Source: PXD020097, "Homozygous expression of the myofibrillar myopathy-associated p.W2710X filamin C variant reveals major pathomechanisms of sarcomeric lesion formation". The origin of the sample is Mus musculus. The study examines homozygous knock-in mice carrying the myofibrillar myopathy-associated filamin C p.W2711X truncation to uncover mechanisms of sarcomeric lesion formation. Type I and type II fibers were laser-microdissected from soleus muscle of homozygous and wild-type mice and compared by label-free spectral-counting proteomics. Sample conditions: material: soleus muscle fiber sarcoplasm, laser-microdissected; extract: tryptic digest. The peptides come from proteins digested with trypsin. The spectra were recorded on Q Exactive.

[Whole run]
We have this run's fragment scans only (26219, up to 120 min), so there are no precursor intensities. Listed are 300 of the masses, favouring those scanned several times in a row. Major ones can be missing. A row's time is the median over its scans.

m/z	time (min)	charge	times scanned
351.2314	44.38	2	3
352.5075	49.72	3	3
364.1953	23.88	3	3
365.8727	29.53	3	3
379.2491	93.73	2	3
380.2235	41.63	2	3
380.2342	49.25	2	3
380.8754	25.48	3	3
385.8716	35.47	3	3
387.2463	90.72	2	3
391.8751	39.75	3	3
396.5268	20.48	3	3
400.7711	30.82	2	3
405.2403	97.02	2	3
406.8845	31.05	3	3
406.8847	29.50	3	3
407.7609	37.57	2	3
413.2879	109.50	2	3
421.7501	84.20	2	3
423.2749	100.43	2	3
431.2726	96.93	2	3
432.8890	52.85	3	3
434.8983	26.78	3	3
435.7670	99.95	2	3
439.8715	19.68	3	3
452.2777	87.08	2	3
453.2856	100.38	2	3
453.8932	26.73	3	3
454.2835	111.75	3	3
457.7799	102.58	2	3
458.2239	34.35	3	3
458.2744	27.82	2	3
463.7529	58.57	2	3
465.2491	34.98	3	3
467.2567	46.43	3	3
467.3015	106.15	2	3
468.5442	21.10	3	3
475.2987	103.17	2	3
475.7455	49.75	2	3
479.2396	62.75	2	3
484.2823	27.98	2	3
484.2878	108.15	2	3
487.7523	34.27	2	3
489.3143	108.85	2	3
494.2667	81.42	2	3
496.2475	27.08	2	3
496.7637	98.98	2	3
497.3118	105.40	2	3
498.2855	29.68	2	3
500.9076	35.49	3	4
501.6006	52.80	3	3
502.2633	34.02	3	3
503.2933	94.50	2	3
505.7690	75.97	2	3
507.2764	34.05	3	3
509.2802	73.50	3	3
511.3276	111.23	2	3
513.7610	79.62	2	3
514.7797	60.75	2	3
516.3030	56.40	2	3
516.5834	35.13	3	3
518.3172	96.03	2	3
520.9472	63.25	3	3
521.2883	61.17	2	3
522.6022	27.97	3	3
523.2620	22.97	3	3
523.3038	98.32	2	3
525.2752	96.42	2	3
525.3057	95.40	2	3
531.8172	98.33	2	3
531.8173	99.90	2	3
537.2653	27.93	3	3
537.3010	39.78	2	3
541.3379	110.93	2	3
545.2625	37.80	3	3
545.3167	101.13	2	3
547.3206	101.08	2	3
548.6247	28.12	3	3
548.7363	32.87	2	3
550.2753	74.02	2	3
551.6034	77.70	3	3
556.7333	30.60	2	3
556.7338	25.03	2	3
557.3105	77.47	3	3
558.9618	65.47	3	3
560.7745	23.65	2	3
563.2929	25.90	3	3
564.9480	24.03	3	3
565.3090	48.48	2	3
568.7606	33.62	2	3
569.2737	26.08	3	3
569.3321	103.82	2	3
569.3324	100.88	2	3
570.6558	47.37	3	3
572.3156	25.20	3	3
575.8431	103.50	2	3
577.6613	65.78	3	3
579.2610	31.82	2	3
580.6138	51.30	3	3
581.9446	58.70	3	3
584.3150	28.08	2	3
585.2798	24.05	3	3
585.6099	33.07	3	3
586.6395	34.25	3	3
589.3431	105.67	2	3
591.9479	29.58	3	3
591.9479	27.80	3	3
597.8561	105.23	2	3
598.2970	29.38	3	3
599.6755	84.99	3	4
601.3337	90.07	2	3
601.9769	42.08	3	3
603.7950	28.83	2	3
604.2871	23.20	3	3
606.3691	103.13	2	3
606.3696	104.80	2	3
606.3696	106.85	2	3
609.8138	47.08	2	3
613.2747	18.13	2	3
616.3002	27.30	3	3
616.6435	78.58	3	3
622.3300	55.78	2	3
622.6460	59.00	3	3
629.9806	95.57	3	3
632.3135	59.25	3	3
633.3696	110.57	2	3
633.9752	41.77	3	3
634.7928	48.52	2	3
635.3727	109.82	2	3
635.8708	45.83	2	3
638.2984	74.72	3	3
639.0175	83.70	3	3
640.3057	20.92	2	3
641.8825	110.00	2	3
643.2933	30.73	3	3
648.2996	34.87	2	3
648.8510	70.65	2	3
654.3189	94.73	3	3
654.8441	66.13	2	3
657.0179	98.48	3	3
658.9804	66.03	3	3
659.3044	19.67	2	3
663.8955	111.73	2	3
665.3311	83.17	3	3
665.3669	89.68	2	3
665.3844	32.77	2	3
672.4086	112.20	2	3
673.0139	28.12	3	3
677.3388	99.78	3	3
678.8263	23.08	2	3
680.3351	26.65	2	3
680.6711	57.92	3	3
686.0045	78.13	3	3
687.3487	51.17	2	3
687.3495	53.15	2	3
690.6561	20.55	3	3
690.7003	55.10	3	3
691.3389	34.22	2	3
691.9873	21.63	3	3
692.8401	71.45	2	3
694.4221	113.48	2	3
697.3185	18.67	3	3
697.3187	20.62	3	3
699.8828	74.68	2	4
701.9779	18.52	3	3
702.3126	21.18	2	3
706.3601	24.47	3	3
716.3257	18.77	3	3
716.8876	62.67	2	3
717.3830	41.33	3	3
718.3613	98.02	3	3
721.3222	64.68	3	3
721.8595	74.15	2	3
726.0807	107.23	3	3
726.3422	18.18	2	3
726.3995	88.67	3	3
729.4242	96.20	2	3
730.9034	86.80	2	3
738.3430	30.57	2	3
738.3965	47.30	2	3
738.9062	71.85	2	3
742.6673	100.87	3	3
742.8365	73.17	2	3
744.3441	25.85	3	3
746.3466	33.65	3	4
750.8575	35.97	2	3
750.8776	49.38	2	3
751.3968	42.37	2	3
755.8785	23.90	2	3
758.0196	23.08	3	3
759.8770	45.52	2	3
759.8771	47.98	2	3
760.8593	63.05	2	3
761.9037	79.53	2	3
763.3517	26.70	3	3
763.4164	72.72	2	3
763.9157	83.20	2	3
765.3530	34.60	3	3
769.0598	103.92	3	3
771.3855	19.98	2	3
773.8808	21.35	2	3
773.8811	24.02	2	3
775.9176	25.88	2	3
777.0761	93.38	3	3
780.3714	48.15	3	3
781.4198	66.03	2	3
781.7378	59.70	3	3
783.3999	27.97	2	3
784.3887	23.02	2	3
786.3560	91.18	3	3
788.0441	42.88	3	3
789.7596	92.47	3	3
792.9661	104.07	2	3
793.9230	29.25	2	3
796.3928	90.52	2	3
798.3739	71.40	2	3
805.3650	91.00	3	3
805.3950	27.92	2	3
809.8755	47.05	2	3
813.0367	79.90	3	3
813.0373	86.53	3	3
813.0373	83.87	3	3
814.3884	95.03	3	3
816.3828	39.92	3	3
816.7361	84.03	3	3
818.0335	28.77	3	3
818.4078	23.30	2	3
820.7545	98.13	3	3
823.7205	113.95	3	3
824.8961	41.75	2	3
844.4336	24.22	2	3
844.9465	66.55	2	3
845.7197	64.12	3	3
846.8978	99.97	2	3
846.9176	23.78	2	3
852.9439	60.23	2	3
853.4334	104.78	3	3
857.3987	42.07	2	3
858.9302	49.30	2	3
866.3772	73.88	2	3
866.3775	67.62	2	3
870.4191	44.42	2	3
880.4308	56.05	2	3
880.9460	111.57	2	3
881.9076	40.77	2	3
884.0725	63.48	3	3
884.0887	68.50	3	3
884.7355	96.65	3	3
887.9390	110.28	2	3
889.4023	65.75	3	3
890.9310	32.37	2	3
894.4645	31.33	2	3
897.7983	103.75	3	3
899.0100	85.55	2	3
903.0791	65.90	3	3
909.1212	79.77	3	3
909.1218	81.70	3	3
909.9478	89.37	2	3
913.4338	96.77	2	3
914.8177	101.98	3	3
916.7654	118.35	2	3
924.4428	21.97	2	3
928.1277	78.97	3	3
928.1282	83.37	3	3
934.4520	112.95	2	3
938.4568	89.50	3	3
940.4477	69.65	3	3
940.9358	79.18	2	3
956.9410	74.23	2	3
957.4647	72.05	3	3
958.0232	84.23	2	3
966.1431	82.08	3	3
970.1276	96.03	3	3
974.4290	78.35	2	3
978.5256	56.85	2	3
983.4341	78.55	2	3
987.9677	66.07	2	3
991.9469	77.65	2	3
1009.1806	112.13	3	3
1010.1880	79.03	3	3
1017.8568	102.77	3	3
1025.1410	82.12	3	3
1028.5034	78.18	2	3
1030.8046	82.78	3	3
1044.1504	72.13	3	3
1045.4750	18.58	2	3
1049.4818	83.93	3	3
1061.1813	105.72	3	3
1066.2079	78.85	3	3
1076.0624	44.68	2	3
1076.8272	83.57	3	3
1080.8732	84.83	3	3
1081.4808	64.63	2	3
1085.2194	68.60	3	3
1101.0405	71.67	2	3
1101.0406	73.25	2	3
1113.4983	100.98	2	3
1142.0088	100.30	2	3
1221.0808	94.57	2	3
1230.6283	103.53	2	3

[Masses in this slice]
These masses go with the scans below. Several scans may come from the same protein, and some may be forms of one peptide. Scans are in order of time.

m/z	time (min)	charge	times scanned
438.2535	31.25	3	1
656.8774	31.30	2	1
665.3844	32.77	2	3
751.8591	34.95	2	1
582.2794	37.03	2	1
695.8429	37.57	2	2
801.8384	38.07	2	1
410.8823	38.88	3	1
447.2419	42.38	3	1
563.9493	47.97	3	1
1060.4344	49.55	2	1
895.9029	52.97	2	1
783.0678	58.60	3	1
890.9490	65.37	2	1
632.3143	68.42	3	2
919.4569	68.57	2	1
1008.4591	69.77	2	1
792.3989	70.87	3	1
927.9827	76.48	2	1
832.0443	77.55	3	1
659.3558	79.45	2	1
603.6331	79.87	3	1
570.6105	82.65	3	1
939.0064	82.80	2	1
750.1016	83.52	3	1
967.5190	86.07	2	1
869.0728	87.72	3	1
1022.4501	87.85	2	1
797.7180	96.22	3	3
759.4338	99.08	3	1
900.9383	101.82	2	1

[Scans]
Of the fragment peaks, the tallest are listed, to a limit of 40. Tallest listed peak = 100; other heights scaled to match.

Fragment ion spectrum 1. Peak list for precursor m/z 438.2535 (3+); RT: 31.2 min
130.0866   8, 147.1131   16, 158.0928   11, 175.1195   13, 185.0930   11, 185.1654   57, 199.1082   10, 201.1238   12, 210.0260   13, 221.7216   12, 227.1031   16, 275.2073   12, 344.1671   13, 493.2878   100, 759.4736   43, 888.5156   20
Ions assigned: [(147.1131, "y1+"), (275.2073, "y2+"), (759.4736, "y7+"), (888.5156, "y8+"), (493.2878, "y9++"), (130.0866, "y1-NH3+"), (185.1654, "a2+"), (199.1082, "int PE-CO"), (227.1031, "int PE")]
Possible sequences:
#1 VLDPEGK[Formyl]GTIKK [0.35]

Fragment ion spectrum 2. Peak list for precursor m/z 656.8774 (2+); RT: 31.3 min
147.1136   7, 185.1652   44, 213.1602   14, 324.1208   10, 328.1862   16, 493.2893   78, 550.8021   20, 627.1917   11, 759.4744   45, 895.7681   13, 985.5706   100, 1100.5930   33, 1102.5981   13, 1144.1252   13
Ions assigned: [(147.1136, "y1+"), (759.4744, "y7+"), (985.5706, "y9+"), (493.2893, "y9++"), (1100.5930, "y10+"), (550.8021, "y10++"), (213.1602, "b2+"), (328.1862, "b3+"), (185.1652, "a2+")]
Possible sequences:
#1 VLDPEGK[Formyl]GTIKK [0.25]
#2 VLDPEGKGTIK[Formyl]K [0.10]

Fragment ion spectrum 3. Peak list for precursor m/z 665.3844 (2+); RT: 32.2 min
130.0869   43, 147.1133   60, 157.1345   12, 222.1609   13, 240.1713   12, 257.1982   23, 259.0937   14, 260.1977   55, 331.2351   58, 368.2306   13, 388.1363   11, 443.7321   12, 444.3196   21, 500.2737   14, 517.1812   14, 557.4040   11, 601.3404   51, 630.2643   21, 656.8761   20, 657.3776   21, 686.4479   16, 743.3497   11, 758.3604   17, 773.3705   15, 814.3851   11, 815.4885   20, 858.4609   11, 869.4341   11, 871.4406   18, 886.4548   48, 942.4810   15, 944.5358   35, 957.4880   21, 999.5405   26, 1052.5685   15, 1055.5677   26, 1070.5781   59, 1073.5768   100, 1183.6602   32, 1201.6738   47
Ions assigned: [(147.1133, "y1+"), (260.1977, "y2+"), (331.2351, "y3+"), (444.3196, "y4+"), (557.4040, "y5+"), (686.4479, "y6+"), (815.4885, "y7+"), (944.5358, "y8+"), (1073.5768, "y9+"), (1201.6738, "y10+"), (601.3404, "y10++"), (257.1982, "b2+"), (773.3705, "b6+"), (886.4548, "b7+"), (443.7321, "b7++"), (999.5405, "b8+"), (500.2737, "b8++"), (1070.5781, "b9+"), (1183.6602, "b10+"), (130.0869, "y1-NH3+"), (1055.5677, "y9-H2O+"), (240.1713, "b2-NH3+"), (368.2306, "b3-H2O+"), (869.4341, "b7-NH3+"), (1052.5685, "b9-H2O+"), (858.4609, "a7+"), (656.8761, "precursor-NH3++"), (259.0937, "int EE"), (388.1363, "int EEE"), (517.1812, "int EEEE"), (657.3776, "precursor-NH3++ iso1")]
Possible sequences:
#1 KKEEEELIALK [0.99]

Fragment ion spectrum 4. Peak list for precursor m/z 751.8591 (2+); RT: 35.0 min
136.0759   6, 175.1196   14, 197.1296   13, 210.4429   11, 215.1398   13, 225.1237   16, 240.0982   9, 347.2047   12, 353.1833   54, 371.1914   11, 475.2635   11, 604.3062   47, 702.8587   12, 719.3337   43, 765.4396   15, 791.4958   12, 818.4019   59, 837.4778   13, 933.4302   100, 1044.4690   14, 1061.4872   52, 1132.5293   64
Ions assigned: [(175.1196, "y1+"), (347.2047, "y3+"), (475.2635, "y5+"), (604.3062, "y6+"), (719.3337, "y7+"), (818.4019, "y8+"), (933.4302, "y9+"), (1061.4872, "y10+"), (1132.5293, "y11+"), (371.1914, "b3+"), (1044.4690, "y10-NH3+"), (225.1237, "b2-H2O+"), (353.1833, "b3-H2O+"), (215.1398, "a2+")]
Possible sequences:
#1 ELQAQDVDEGATAR [0.99]

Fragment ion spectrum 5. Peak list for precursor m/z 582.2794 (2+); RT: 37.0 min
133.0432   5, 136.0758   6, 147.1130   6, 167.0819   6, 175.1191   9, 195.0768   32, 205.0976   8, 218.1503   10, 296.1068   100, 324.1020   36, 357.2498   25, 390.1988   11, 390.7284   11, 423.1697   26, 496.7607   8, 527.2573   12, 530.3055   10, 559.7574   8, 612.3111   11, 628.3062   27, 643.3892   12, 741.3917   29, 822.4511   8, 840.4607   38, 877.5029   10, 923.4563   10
Ions assigned: [(147.1130, "y1+"), (218.1503, "y2+"), (390.1988, "y4+"), (527.2573, "y5+"), (628.3062, "y6+"), (741.3917, "y7+"), (840.4607, "y8+"), (324.1020, "b2+"), (423.1697, "b3+"), (822.4511, "y8-H2O+"), (133.0432, "a1+"), (296.1068, "a2+"), (136.0758, "imm. Y")]
Possible sequences:
#1 C[Carbamidomethyl]YVITHGDAK [0.99]

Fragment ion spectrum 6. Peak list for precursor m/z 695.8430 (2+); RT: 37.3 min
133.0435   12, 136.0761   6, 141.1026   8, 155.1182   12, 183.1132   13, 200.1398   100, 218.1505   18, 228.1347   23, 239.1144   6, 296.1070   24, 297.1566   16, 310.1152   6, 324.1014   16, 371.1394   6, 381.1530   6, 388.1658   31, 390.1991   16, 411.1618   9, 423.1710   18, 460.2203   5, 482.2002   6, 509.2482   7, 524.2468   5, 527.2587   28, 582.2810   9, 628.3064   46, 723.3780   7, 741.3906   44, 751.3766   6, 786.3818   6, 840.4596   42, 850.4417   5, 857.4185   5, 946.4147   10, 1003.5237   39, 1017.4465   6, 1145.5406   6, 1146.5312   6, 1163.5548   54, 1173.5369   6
Against scan 5, the neutral mass is about 227.13 Da heavier. The peaks in common include that scan's y2+, y4+, y5+, y6+, y7+ and y8+.
Ions assigned: [(218.1505, "y2+"), (390.1991, "y4+"), (527.2587, "y5+"), (628.3064, "y6+"), (741.3906, "y7+"), (840.4596, "y8+"), (1003.5237, "y9+"), (1163.5548, "y10+"), (582.2810, "y10++"), (228.1347, "b2+"), (388.1658, "b3+"), (1173.5369, "b10+"), (509.2482, "y5-H2O+"), (723.3780, "y7-H2O+"), (1145.5406, "y10-H2O+"), (1146.5312, "y10-NH3+"), (371.1394, "b3-NH3+"), (200.1398, "a2+"), (239.1144, "int TH"), (296.1070, "int C[Carbamidomethyl]Y-CO"), (310.1152, "int HGD"), (324.1014, "int C[Carbamidomethyl]Y"), (381.1530, "int HGDA"), (411.1618, "int THGD"), (423.1710, "int C[Carbamidomethyl]YV"), (133.0435, "imm. C(cam)"), (136.0761, "imm. Y")]
Possible sequences:
#1 NIC[Carbamidomethyl]YVITHGDAK [0.99]

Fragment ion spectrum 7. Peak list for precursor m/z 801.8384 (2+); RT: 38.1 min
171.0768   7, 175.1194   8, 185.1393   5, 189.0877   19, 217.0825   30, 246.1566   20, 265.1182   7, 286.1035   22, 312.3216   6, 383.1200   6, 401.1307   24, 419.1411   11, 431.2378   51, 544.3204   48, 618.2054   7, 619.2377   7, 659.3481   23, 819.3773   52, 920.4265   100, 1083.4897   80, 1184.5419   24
Ions assigned: [(175.1194, "y1+"), (246.1566, "y2+"), (431.2378, "y4+"), (544.3204, "y5+"), (659.3481, "y6+"), (819.3773, "y7+"), (920.4265, "y8+"), (1083.4897, "y9+"), (1184.5419, "y10+"), (217.0825, "b2+"), (419.1411, "b4+"), (286.1035, "b3-H2O+"), (401.1307, "b4-H2O+"), (189.0877, "a2+"), (265.1182, "int TY")]
Possible sequences:
#1 TDSDTYTC[Carbamidomethyl]DIGQAR [0.99]

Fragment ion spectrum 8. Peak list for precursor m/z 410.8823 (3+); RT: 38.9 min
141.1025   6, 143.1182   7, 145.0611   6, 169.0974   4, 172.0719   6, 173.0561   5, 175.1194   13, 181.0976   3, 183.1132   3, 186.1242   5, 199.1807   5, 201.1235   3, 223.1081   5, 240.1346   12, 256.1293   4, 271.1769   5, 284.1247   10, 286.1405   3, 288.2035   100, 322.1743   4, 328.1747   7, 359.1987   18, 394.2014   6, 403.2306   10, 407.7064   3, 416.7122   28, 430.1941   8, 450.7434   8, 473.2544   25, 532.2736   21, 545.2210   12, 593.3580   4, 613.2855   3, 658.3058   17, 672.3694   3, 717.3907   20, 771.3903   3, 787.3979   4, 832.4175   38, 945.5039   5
Ions assigned: [(175.1194, "y1+"), (288.2035, "y2+"), (403.2306, "y3+"), (532.2736, "y4+"), (717.3907, "y5+"), (359.1987, "y5++"), (832.4175, "y6+"), (416.7122, "y6++"), (945.5039, "y7+"), (473.2544, "y7++"), (173.0561, "b2+"), (286.1405, "b3+"), (271.1769, "y2-NH3+"), (407.7064, "y6-H2O++"), (145.0611, "a2+"), (430.1941, "int DK[Carbamidomethyl]E"), (545.2210, "int DK[Carbamidomethyl]ED")]
Possible sequences:
#1 DGIIDK[Carbamidomethyl]EDLR [0.75]

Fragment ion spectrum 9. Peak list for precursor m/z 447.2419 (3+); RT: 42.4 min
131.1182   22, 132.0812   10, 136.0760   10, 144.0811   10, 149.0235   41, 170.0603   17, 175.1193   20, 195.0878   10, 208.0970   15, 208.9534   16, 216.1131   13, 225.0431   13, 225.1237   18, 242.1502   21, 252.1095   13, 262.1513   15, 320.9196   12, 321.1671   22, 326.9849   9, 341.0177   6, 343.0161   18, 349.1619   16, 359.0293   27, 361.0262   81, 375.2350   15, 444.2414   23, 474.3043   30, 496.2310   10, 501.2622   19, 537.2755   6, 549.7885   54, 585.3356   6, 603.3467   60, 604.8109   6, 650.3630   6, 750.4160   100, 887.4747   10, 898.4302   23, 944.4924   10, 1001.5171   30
Ions assigned: [(175.1193, "y1+"), (262.1513, "y2+"), (375.2350, "y3+"), (474.3043, "y4+"), (603.3467, "y5+"), (750.4160, "y6+"), (887.4747, "y7+"), (444.2414, "y7++"), (944.4924, "y8+"), (1001.5171, "y9+"), (501.2622, "y9++"), (549.7885, "y10++"), (242.1502, "b2+"), (585.3356, "y5-H2O+"), (604.8109, "y11-H2O++"), (225.1237, "b2-NH3+"), (195.0878, "int GH"), (252.1095, "int GGH"), (349.1619, "int PGGH"), (496.2310, "int PGGHF")]
Possible sequences:
#1 IQPGGHFEVLSR [0.99]

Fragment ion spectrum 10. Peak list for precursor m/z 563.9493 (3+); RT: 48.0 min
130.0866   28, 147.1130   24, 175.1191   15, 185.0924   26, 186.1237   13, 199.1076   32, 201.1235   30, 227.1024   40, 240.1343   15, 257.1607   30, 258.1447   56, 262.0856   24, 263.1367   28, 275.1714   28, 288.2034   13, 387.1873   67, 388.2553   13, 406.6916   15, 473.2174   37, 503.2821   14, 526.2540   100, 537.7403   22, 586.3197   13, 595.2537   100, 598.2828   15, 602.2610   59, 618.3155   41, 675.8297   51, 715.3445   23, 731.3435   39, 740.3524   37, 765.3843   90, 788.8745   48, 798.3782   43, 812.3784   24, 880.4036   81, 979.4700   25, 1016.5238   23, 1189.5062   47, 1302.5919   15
Ions assigned: [(147.1130, "y1+"), (275.1714, "y2+"), (388.2553, "y3+"), (503.2821, "y4+"), (618.3155, "y5+"), (765.3843, "y6+"), (880.4036, "y7+"), (979.4700, "y8+"), (675.8297, "y11++"), (740.3524, "y12++"), (788.8745, "y13++"), (526.2540, "b5+"), (1302.5919, "b11+"), (130.0866, "y1-NH3+"), (257.1607, "y2-H2O+"), (258.1447, "y2-NH3+"), (731.3435, "y12-H2O++"), (199.1076, "int PE-CO"), (227.1024, "int PE"), (598.2828, "int PEGEK[Carbamidomethyl]")]
Possible sequences:
#1 IPEGEK[Carbamidomethyl]VDFDDIQK [0.40]
#2 IPEGE[Carbamidomethyl]KVDFDDIQK [0.30]

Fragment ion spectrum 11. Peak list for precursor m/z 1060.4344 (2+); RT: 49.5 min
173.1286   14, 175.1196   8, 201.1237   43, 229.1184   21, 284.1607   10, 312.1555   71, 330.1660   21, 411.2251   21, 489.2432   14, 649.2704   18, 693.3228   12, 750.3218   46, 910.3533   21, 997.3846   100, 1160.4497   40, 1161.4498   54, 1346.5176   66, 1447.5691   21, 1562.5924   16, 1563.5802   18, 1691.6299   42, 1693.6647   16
Ions assigned: [(175.1196, "y1+"), (489.2432, "y4+"), (649.2704, "y5+"), (750.3218, "y6+"), (910.3533, "y7+"), (997.3846, "y8+"), (1160.4497, "y9+"), (1346.5176, "y11+"), (1447.5691, "y12+"), (1562.5924, "y13+"), (1691.6299, "y14+"), (229.1184, "b2+"), (330.1660, "b3+"), (312.1555, "b3-H2O+"), (411.2251, "b4-H2O+"), (201.1237, "a2+"), (1161.4498, "y9+ iso1")]
Possible sequences:
#1 DLTVEDTGEYSC[Carbamidomethyl]TC[Carbamidomethyl]GQER [0.99]

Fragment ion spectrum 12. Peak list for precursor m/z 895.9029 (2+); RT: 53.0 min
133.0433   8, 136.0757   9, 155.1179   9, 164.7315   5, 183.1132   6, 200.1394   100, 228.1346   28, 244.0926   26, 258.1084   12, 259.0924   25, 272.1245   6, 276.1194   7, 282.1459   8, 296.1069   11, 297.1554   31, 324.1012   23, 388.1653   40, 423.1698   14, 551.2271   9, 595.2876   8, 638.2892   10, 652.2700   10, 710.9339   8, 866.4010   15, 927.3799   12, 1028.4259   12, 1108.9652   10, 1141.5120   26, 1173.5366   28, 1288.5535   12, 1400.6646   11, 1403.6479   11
Relative to scan 6, this peptide measures about 400.12 Da heavier. Shared peaks include scan 6's b2+, b3+ and b10+. Shifted by that mass: that scan's y5+ to 927.3799 (y8+ here), y6+ to 1028.4259 (y9+ here), y7+ to 1141.5120 (y10+ here), y9+ to 1403.6479 (y12+ here).
Ions assigned: [(276.1194, "y2+"), (927.3799, "y8+"), (1028.4259, "y9+"), (1141.5120, "y10+"), (1403.6479, "y12+"), (228.1346, "b2+"), (388.1653, "b3+"), (551.2271, "b4+"), (1173.5366, "b10+"), (1400.6646, "b12+"), (258.1084, "y2-H2O+"), (259.0924, "y2-NH3+"), (200.1394, "a2+"), (244.0926, "int DQ"), (272.1245, "int K[Formyl]D"), (296.1069, "int C[Carbamidomethyl]Y-CO"), (324.1012, "int C[Carbamidomethyl]Y"), (423.1698, "int C[Carbamidomethyl]YV"), (133.0433, "imm. C(cam)"), (136.0757, "imm. Y")]
Possible sequences:
#1 NIC[Carbamidomethyl]YVITHGDAK[Formyl]DQE [0.90]

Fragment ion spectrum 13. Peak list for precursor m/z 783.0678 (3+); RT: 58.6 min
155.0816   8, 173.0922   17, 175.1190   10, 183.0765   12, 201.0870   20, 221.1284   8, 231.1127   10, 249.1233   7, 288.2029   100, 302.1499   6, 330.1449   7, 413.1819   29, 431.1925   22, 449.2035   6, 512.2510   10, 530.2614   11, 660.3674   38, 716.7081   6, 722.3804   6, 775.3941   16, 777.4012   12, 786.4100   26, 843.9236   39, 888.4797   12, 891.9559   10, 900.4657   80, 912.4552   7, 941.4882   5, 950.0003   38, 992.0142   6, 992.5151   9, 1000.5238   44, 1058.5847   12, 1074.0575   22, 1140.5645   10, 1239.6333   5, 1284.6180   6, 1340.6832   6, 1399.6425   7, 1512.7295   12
Ions assigned: [(175.1190, "y1+"), (288.2029, "y2+"), (660.3674, "y5+"), (775.3941, "y6+"), (888.4797, "y7+"), (1058.5847, "y9+"), (722.3804, "y12++"), (786.4100, "y13++"), (843.9236, "y14++"), (900.4657, "y15++"), (950.0003, "y16++"), (1000.5238, "y17++"), (1074.0575, "y18++"), (201.0870, "b2+"), (449.2035, "b4+"), (891.9559, "y15-NH3++"), (941.4882, "y16-NH3++"), (992.0142, "y17-NH3++"), (183.0765, "b2-H2O+"), (330.1449, "b3-H2O+"), (431.1925, "b4-H2O+"), (530.2614, "b5-H2O+"), (173.0922, "a2+"), (221.1284, "int FT-CO"), (231.1127, "int FT-H2O"), (249.1233, "int FT"), (992.5151, "y17-NH3++ iso1")]
Possible sequences:
#1 EAFTVIDQNRDGIIDKEDLR [0.99]

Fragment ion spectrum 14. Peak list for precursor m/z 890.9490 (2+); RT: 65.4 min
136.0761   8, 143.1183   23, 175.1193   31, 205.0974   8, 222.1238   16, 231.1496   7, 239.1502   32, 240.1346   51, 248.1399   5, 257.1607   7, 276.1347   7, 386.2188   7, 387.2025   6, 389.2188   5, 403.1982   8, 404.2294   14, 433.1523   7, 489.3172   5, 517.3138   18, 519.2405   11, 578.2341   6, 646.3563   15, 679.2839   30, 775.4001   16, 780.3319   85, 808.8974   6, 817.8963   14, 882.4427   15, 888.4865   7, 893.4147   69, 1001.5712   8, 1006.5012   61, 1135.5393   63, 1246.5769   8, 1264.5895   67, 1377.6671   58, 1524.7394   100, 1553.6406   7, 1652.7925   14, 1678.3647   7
Ions assigned: [(175.1193, "y1+"), (578.2341, "y4+"), (679.2839, "y5+"), (780.3319, "y6+"), (893.4147, "y7+"), (1006.5012, "y8+"), (1135.5393, "y9+"), (1264.5895, "y10+"), (1377.6671, "y11+"), (1524.7394, "y12+"), (1652.7925, "y13+"), (257.1607, "b2+"), (404.2294, "b3+"), (517.3138, "b4+"), (646.3563, "b5+"), (775.4001, "b6+"), (888.4865, "b7+"), (1001.5712, "b8+"), (433.1523, "y3-NH3+"), (1246.5769, "y10-H2O+"), (817.8963, "y13-H2O++"), (239.1502, "b2-H2O+"), (240.1346, "b2-NH3+"), (386.2188, "b3-H2O+"), (387.2025, "b3-NH3+"), (489.3172, "a4+"), (882.4427, "precursor-NH3++"), (248.1399, "int QF-CO"), (276.1347, "int QF"), (389.2188, "int QFL")]
Possible sequences:
#1 KQFLEELLTTQC[Carbamidomethyl]DR [0.99]

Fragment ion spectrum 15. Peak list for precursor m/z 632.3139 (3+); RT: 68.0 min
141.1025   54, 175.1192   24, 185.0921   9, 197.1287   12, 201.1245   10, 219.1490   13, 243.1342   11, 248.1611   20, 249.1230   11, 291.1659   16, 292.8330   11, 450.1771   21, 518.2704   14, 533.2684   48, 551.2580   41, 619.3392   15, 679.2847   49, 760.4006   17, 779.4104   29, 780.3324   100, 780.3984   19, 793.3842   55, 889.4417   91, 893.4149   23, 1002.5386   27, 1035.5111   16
Compared with scan 14, the neutral mass is about 114.04 Da heavier. The peaks in common include scan 14's y1+, y5+, y6+ and y7+. Shifted by that mass: scan 14's b6+ to 889.4417.
Ions assigned: [(175.1192, "y1+"), (450.1771, "y3+"), (679.2847, "y5+"), (780.3324, "y6+"), (893.4149, "y7+"), (889.4417, "b6+"), (243.1342, "int LE")]
Possible sequences:
#1 K[Glutaryl]QFLEELLTTQC[Carbamidomethyl]DR [0.90]

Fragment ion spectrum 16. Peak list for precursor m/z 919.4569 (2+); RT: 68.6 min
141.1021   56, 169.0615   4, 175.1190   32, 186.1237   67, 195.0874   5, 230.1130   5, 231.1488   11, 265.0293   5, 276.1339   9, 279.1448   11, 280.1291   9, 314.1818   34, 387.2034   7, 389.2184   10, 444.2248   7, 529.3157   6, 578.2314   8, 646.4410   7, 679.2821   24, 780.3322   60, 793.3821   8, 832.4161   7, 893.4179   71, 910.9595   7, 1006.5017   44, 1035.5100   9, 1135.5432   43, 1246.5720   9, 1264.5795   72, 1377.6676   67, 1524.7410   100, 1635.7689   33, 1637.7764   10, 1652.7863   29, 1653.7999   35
Relative to scan 14, the neutral mass is about 57.02 Da heavier. Recurring here: scan 14's y6+, y7+, y8+, y9+, y10+, y11+, y12+ and y13+. Moved by the same mass: that scan's b2+ to 314.1818, b6+ to 832.4161.
Ions assigned: [(175.1190, "y1+"), (578.2314, "y4+"), (679.2821, "y5+"), (780.3322, "y6+"), (893.4179, "y7+"), (1006.5017, "y8+"), (1135.5432, "y9+"), (1264.5795, "y10+"), (1377.6676, "y11+"), (1524.7410, "y12+"), (1652.7863, "y13+"), (186.1237, "b1+"), (314.1818, "b2+"), (832.4161, "b6+"), (1246.5720, "y10-H2O+"), (1635.7689, "y13-NH3+"), (444.2248, "b3-NH3+"), (910.9595, "precursor-NH3++"), (230.1130, "int TQ"), (276.1339, "int QF"), (389.2184, "int QFL"), (1653.7999, "y13+ iso1")]
Possible sequences:
#1 [Carbamidomethyl]-KQFLEELLTTQC[Carbamidomethyl]DR [0.85]

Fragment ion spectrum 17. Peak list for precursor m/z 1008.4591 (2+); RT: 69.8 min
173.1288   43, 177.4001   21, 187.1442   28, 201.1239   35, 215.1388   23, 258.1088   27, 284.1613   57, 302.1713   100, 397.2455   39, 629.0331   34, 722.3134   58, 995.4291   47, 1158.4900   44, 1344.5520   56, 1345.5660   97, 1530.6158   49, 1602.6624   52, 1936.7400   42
Ions assigned: [(722.3134, "y6+"), (995.4291, "y8+"), (1158.4900, "y9+"), (1344.5520, "y11+"), (1530.6158, "y13+"), (201.1239, "b2+"), (302.1713, "b3+"), (284.1613, "b3-H2O+"), (397.2455, "b4-H2O+"), (173.1288, "a2+"), (187.1442, "int LT-CO"), (215.1388, "int LT"), (258.1088, "int QE")]
Possible sequences:
#1 SLTIADAGEYLC[Carbamidomethyl]TC[Carbamidomethyl]GQEK [0.90]

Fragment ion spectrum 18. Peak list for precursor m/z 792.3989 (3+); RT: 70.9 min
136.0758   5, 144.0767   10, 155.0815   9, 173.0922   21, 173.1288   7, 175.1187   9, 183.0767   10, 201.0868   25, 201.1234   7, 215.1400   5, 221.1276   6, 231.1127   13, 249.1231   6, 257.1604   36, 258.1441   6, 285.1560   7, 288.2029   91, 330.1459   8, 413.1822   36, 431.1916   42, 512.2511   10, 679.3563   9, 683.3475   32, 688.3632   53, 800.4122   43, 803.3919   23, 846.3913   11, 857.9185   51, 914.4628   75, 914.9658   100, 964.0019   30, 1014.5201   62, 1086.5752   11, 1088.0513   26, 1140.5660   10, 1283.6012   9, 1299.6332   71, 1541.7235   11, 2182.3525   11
Compared with scan 13, this peptide measures about 27.99 Da heavier. The peaks in common include that scan's b2+, y1+ and y2+. Shifted by that mass, divided by the ion's charge: scan 13's y5+ to 688.3632, y6+ to 803.3919, y9+ to 1086.5752, y13++ to 800.4122, y14++ to 857.9185.
Ions assigned: [(175.1187, "y1+"), (288.2029, "y2+"), (688.3632, "y5+"), (803.3919, "y6+"), (1086.5752, "y9+"), (679.3563, "y11++"), (800.4122, "y13++"), (857.9185, "y14++"), (914.4628, "y15++"), (964.0019, "y16++"), (1014.5201, "y17++"), (1088.0513, "y18++"), (201.0868, "b2+"), (183.0767, "b2-H2O+"), (330.1459, "b3-H2O+"), (431.1916, "b4-H2O+"), (173.0922, "a2+"), (173.1288, "int TV-CO"), (201.1234, "int TV"), (221.1276, "int FT-CO"), (231.1127, "int FT-H2O"), (249.1231, "int FT"), (914.9658, "y15++ iso1")]
Possible sequences:
#1 EAFTVIDQNRDGIIDK[Formyl]EDLR [0.80]

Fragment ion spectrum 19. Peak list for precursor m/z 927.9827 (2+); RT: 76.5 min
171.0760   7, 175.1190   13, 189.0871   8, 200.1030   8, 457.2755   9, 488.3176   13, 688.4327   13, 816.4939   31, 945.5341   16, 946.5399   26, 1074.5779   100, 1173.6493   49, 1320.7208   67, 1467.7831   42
Ions assigned: [(175.1190, "y1+"), (488.3176, "y4+"), (688.4327, "y6+"), (816.4939, "y7+"), (945.5341, "y8+"), (1074.5779, "y9+"), (1173.6493, "y10+"), (1320.7208, "y11+"), (1467.7831, "y12+"), (189.0871, "b2+"), (171.0760, "b2-H2O+"), (200.1030, "int AQ")]
Possible sequences:
#1 TSAQFFVEEQSITIVR [0.99]

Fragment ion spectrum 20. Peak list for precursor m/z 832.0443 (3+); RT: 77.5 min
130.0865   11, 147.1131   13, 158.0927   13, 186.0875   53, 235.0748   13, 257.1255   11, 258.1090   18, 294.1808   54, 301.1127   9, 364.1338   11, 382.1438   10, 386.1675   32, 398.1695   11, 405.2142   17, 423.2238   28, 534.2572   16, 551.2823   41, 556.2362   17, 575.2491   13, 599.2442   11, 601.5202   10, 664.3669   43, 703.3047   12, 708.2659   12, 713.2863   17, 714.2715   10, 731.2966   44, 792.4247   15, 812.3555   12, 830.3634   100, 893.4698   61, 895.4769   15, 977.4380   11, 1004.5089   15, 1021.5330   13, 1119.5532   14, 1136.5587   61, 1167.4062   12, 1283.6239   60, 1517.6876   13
Ions assigned: [(147.1131, "y1+"), (294.1808, "y2+"), (423.2238, "y3+"), (551.2823, "y4+"), (664.3669, "y5+"), (792.4247, "y6+"), (893.4698, "y7+"), (1021.5330, "y8+"), (1136.5587, "y9+"), (1283.6239, "y10+"), (1517.6876, "y12+"), (186.0875, "b2+"), (257.1255, "b3+"), (386.1675, "b4+"), (731.2966, "b8+"), (830.3634, "b9+"), (977.4380, "b10+"), (130.0865, "y1-NH3+"), (405.2142, "y3-H2O+"), (534.2572, "y4-NH3+"), (1004.5089, "y8-NH3+"), (599.2442, "b7-H2O+"), (713.2863, "b8-H2O+"), (714.2715, "b8-NH3+"), (812.3555, "b9-H2O+"), (158.0927, "a2+"), (703.3047, "a8+"), (235.0748, "int SM[Oxidation]"), (258.1090, "int QE"), (364.1338, "int FSM[Oxidation]-H2O"), (382.1438, "int FSM[Oxidation]")]
Possible sequences:
#1 [Carbamidomethyl]-AGAEGSSNVFSM[Oxidation]FDQTQIQEFK [0.60]

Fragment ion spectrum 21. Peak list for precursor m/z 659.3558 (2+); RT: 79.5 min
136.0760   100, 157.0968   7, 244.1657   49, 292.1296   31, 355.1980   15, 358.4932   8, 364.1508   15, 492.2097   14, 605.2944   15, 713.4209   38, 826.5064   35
Ions assigned: [(244.1657, "y2+"), (713.4209, "y6+"), (826.5064, "y7+"), (364.1508, "b3+"), (492.2097, "b4+"), (605.2944, "b5+"), (355.1980, "y3-H2O+"), (292.1296, "int YQ"), (136.0760, "imm. Y")]
Possible sequences:
#1 [Formyl]-TAYQLLVQEPK [0.40]

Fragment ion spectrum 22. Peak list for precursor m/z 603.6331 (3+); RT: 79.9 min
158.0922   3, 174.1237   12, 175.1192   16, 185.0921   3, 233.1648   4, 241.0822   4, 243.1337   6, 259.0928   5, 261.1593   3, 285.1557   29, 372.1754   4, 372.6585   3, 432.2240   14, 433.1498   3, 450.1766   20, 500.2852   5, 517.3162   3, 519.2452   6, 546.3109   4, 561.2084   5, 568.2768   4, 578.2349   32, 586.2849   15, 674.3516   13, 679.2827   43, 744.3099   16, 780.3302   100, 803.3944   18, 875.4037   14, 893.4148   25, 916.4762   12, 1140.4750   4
Against scan 14, this peptide measures about 27.99 Da heavier. Recurring here: that scan's y1+, y4+, y5+, y6+ and y7+. Shifted by that mass: scan 14's b2+ to 285.1557, b3+ to 432.2240, b5+ to 674.3516, b6+ to 803.3944, b7+ to 916.4762.
Ions assigned: [(175.1192, "y1+"), (450.1766, "y3+"), (578.2349, "y4+"), (679.2827, "y5+"), (780.3302, "y6+"), (893.4148, "y7+"), (568.2768, "y9++"), (285.1557, "b2+"), (432.2240, "b3+"), (674.3516, "b5+"), (803.3944, "b6+"), (916.4762, "b7+"), (158.0922, "y1-NH3+"), (433.1498, "y3-NH3+"), (561.2084, "y4-NH3+"), (875.4037, "y7-H2O+"), (233.1648, "int FL-CO"), (241.0822, "int EE-H2O"), (243.1337, "int LE"), (259.0928, "int EE"), (261.1593, "int FL"), (372.1754, "int LEE"), (519.2452, "int FLEE")]
Possible sequences:
#1 K[Formyl]QFLEELLTTQC[Carbamidomethyl]DR [0.70]
#2 [Formyl]-KQFLEELLTTQC[Carbamidomethyl]DR [0.15]

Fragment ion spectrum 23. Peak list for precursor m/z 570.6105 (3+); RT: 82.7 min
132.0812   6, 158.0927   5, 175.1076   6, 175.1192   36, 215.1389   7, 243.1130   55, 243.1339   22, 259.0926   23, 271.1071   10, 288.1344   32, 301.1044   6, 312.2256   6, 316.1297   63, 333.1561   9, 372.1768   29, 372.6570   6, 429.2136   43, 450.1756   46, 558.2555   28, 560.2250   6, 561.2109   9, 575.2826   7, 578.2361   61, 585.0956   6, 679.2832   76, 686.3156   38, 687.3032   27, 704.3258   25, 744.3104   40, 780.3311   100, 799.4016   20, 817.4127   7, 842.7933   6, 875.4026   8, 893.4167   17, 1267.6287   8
Ions assigned: [(175.1192, "y1+"), (450.1756, "y3+"), (578.2361, "y4+"), (679.2832, "y5+"), (780.3311, "y6+"), (893.4167, "y7+"), (333.1561, "b2+"), (575.2826, "b4+"), (704.3258, "b5+"), (817.4127, "b6+"), (560.2250, "y4-H2O+"), (561.2109, "y4-NH3+"), (875.4026, "y7-H2O+"), (316.1297, "b2-NH3+"), (429.2136, "b3-NH3+"), (558.2555, "b4-NH3+"), (686.3156, "b5-H2O+"), (687.3032, "b5-NH3+"), (799.4016, "b6-H2O+"), (158.0927, "a1+"), (215.1389, "int LT"), (243.1339, "int LE"), (259.0926, "int EE"), (372.1768, "int LEE")]
Possible sequences:
#1 [Carbamidomethyl]-QFLEELLTTQC[Carbamidomethyl]DR [0.40]

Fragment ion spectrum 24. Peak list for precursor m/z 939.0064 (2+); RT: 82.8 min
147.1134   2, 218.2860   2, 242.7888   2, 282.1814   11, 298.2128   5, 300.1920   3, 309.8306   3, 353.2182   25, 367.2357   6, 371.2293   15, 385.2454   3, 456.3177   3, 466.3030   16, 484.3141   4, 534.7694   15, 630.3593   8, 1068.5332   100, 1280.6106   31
Ions assigned: [(630.3593, "y6+"), (1068.5332, "y10+"), (534.7694, "y10++"), (1280.6106, "y12+"), (300.1920, "b3+"), (484.3141, "b5+"), (282.1814, "b3-H2O+"), (466.3030, "b5-H2O+"), (456.3177, "a5+"), (298.2128, "int LAL"), (371.2293, "int SVLA")]
Possible sequences:
#1 LSVLALPDPPEDAEVVGR [0.90]

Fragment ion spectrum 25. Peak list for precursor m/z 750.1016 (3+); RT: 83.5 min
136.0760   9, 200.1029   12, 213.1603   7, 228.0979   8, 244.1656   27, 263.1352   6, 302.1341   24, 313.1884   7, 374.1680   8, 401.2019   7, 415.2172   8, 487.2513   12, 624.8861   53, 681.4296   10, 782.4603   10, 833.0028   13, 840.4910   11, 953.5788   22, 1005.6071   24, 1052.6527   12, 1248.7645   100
Ions assigned: [(244.1656, "y2+"), (840.4910, "y7+"), (953.5788, "y8+"), (1052.6527, "y9+"), (1248.7645, "y11+"), (624.8861, "y11++"), (681.4296, "y12++"), (782.4603, "y14++"), (374.1680, "b4+"), (487.2513, "b5+"), (228.0979, "b3-H2O+"), (200.1029, "int AQ"), (213.1603, "int LV"), (302.1341, "int VSD"), (313.1884, "int AQL"), (401.2019, "int VVSD"), (415.2172, "int VSDI")]
Possible sequences:
#1 SSAQLVVSDIPVVLTRPLEPK [0.90]

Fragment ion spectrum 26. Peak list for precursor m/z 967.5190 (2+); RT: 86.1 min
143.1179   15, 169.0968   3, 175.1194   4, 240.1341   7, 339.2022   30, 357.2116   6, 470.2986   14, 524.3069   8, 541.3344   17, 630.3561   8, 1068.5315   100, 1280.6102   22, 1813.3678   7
Ions assigned: [(175.1194, "y1+"), (630.3561, "y6+"), (1068.5315, "y10+"), (1280.6102, "y12+"), (357.2116, "b3+"), (470.2986, "b4+"), (541.3344, "b5+"), (240.1341, "b2-H2O+"), (339.2022, "b3-H2O+"), (143.1179, "a1+")]
Possible sequences:
#1 [Carbamidomethyl]-LSVLALPDPPEDAEVVGR [0.40]

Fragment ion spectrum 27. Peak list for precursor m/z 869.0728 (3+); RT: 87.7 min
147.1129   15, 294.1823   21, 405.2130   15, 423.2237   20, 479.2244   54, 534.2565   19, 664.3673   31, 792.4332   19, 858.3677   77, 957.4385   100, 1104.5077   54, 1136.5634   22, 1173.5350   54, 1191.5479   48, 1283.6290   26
Ions assigned: [(147.1129, "y1+"), (294.1823, "y2+"), (423.2237, "y3+"), (664.3673, "y5+"), (792.4332, "y6+"), (1136.5634, "y9+"), (1283.6290, "y10+"), (858.3677, "b9+"), (957.4385, "b10+"), (479.2244, "b10++"), (1104.5077, "b11+"), (1191.5479, "b12+"), (405.2130, "y3-H2O+"), (534.2565, "y4-NH3+"), (1173.5350, "b12-H2O+")]
Possible sequences:
#1 [Formyl]-RAGAEGSSNVFSMFDQTQIQEFK [0.75]

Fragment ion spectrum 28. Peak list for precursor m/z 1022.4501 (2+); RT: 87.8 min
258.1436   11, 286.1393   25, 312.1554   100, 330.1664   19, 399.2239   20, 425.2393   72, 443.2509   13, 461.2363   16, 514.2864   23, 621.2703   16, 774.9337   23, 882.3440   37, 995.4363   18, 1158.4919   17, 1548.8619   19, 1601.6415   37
Ions assigned: [(461.2363, "y4+"), (621.2703, "y5+"), (882.3440, "y7+"), (995.4363, "y8+"), (1158.4919, "y9+"), (1601.6415, "y14+"), (330.1664, "b3+"), (443.2509, "b4+"), (514.2864, "b5+"), (258.1436, "y2-H2O+"), (312.1554, "b3-H2O+"), (425.2393, "b4-H2O+")]
Possible sequences:
#1 [Formyl]-SLTIADAGEYLC[Carbamidomethyl]TC[Carbamidomethyl]GQEK [0.35]

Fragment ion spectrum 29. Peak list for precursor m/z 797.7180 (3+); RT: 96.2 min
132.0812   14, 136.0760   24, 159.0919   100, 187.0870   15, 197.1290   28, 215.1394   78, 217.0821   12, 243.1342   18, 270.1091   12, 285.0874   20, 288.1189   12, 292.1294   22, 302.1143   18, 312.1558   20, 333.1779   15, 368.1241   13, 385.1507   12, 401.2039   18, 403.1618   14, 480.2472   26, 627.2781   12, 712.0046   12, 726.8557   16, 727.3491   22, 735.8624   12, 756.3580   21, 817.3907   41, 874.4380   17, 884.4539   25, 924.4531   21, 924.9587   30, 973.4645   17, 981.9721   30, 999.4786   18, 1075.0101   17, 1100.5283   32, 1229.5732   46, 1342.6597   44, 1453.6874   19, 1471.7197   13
Ions assigned: [(333.1779, "y3+"), (480.2472, "y4+"), (756.3580, "y6+"), (884.4539, "y7+"), (999.4786, "y8+"), (1100.5283, "y9+"), (1229.5732, "y10+"), (1342.6597, "y11+"), (735.8624, "y12++"), (817.3907, "y13++"), (924.4531, "y15++"), (981.9721, "y16++"), (1075.0101, "y17++"), (243.1342, "b2+"), (1453.6874, "y12-NH3+"), (726.8557, "y12-H2O++"), (727.3491, "y12-NH3++"), (973.4645, "y16-NH3++"), (627.2781, "b5-H2O+"), (215.1394, "a2+"), (217.0821, "int DT"), (292.1294, "int YQ"), (302.1143, "int WD"), (385.1507, "int WDT-H2O"), (403.1618, "int WDT"), (136.0760, "imm. Y"), (159.0919, "imm. W"), (924.9587, "y15++ iso1")]
Possible sequences:
#1 ELWDTLYQLETDKFEFGEK [0.99]

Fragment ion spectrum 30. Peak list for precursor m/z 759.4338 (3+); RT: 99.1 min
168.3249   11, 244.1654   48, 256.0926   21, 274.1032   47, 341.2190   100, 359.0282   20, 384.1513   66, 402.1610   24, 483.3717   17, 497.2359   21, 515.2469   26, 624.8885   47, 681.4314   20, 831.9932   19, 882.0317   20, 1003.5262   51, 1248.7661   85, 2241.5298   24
Ions assigned: [(244.1654, "y2+"), (1248.7661, "y11+"), (624.8885, "y11++"), (681.4314, "y12++"), (831.9932, "y15++"), (274.1032, "b3+"), (402.1610, "b4+"), (515.2469, "b5+"), (256.0926, "b3-H2O+"), (384.1513, "b4-H2O+"), (497.2359, "b5-H2O+"), (341.2190, "int QLV")]
Possible sequences:
#1 [Formyl]-SSAQLVVSDIPVVLTRPLEPK [0.20]
#2 S[Formyl]SAQLVVSDIPVVLTRPLEPK [0.05]
#3 SS[Formyl]AQLVVSDIPVVLTRPLEPK [0.05]

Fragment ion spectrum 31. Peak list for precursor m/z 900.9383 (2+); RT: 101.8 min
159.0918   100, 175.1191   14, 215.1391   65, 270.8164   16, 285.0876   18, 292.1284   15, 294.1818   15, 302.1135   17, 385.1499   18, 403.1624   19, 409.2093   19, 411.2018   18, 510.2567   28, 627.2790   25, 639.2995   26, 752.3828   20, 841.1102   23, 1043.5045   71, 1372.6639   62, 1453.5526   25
Compared with scan 29, this peptide measures about 590.27 Da lighter. Moved by the same mass: scan 29's y7+ to 294.1818 (y2+ here), y8+ to 409.2093 (y3+ here), y9+ to 510.2567 (y4+ here), y10+ to 639.2995 (y5+ here), y11+ to 752.3828 (y6+ here).
Ions assigned: [(294.1818, "y2+"), (409.2093, "y3+"), (510.2567, "y4+"), (639.2995, "y5+"), (752.3828, "y6+"), (1043.5045, "y8+"), (1372.6639, "y11+"), (411.2018, "b3-H2O+"), (627.2790, "b5-H2O+"), (215.1391, "a2+"), (292.1284, "int YQ"), (302.1135, "int WD"), (385.1499, "int WDT-H2O"), (403.1624, "int WDT"), (159.0918, "imm. W")]
Possible sequences:
#1 ELWDTLYQLETDKF [0.99]

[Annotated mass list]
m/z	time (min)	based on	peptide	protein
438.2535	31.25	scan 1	VLDPEGK[Formyl]GTIKK (only a guess)	Myl11, if the peptide is right
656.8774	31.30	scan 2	VLDPEGK[Formyl]GTIKK (only a guess)	Myl11, if the peptide is right
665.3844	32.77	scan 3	KKEEEELIALK	Tnnt3 (or a close relative)
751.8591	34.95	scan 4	ELQAQDVDEGATAR	Obscn
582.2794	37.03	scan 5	C[Carbamidomethyl]YVITHGDAK	Myl11
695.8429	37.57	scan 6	NIC[Carbamidomethyl]YVITHGDAK	Myl11
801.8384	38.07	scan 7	TDSDTYTC[Carbamidomethyl]DIGQAR	Obscn
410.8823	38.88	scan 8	DGIIDK[Carbamidomethyl]EDLR (uncertain)	Myl11, if the peptide is right
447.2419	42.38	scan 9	IQPGGHFEVLSR	Obscn
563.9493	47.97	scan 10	IPEGEK[Carbamidomethyl]VDFDDIQK (only a guess)	Tnnt3, if the peptide is right
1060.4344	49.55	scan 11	DLTVEDTGEYSC[Carbamidomethyl]TC[Carbamidomethyl]GQER	Obscn
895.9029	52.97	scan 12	NIC[Carbamidomethyl]YVITHGDAK[Formyl]DQE	Myl11
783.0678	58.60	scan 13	EAFTVIDQNRDGIIDKEDLR	Myl11
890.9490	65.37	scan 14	KQFLEELLTTQC[Carbamidomethyl]DR	Myl11
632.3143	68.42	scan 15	K[Glutaryl]QFLEELLTTQC[Carbamidomethyl]DR	Myl11
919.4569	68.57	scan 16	[Carbamidomethyl]-KQFLEELLTTQC[Carbamidomethyl]DR	Myl11
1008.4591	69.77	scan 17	SLTIADAGEYLC[Carbamidomethyl]TC[Carbamidomethyl]GQEK	Obscn
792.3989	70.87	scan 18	EAFTVIDQNRDGIIDK[Formyl]EDLR (uncertain)	Myl11, if the peptide is right
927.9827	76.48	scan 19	TSAQFFVEEQSITIVR	Obscn
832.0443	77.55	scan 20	[Carbamidomethyl]-AGAEGSSNVFSM[Oxidation]FDQTQIQEFK (uncertain)	Myl11, if the peptide is right
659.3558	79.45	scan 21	[Formyl]-TAYQLLVQEPK (only a guess)	a variant or close relative of Obscn, if the peptide is right
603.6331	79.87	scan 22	K[Formyl]QFLEELLTTQC[Carbamidomethyl]DR (site uncertain)	Myl11
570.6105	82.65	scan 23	[Carbamidomethyl]-QFLEELLTTQC[Carbamidomethyl]DR (only a guess)	Myl11, if the peptide is right
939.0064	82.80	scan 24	LSVLALPDPPEDAEVVGR	Obscn
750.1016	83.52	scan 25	SSAQLVVSDIPVVLTRPLEPK	Obscn
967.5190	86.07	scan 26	[Carbamidomethyl]-LSVLALPDPPEDAEVVGR (only a guess)	Obscn, if the peptide is right
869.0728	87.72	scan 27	[Formyl]-RAGAEGSSNVFSMFDQTQIQEFK (uncertain)	Myl11, if the peptide is right
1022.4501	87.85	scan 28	[Formyl]-SLTIADAGEYLC[Carbamidomethyl]TC[Carbamidomethyl]GQEK (only a guess)	Obscn, if the peptide is right
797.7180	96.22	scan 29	ELWDTLYQLETDKFEFGEK	Tnnt3
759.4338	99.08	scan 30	[Formyl]-SSAQLVVSDIPVVLTRPLEPK (only a guess)	Obscn, if the peptide is right
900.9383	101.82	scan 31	ELWDTLYQLETDKF	Tnnt3

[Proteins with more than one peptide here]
- Scans 3, 29 and 31: 3 peptides of Troponin T, fast skeletal muscle (Tnnt3, Q9QZ47). These scans cover residues 97-107 and 216-234 of its 272 residues. 1 of the peptides could also come from a close relative. Scan 10 may belong here too.
- Scans 4, 7, 9, 11, 17, 19, 24 and 25: 8 peptides of Obscurin (Obscn, A2AAJ9). These scans cover residues 2800-2815, 2890-2910, 3412-3425, 3853-3870, 4806-4823, 4929-4942, 5463-5480 and 5611-5622 of its 8886 residues. Scans 21, 26, 28 and 30 may belong here too.
- Scans 5, 6, 12, 13, 14, 15, 16 and 22: 5 peptides of Myosin regulatory light chain 11 (Myl11, P97457). These scans cover residues 32-51, 117-130 and 155-169 of its 169 residues. Scans 1, 2, 8, 18, 20, 23 and 27 may belong here too.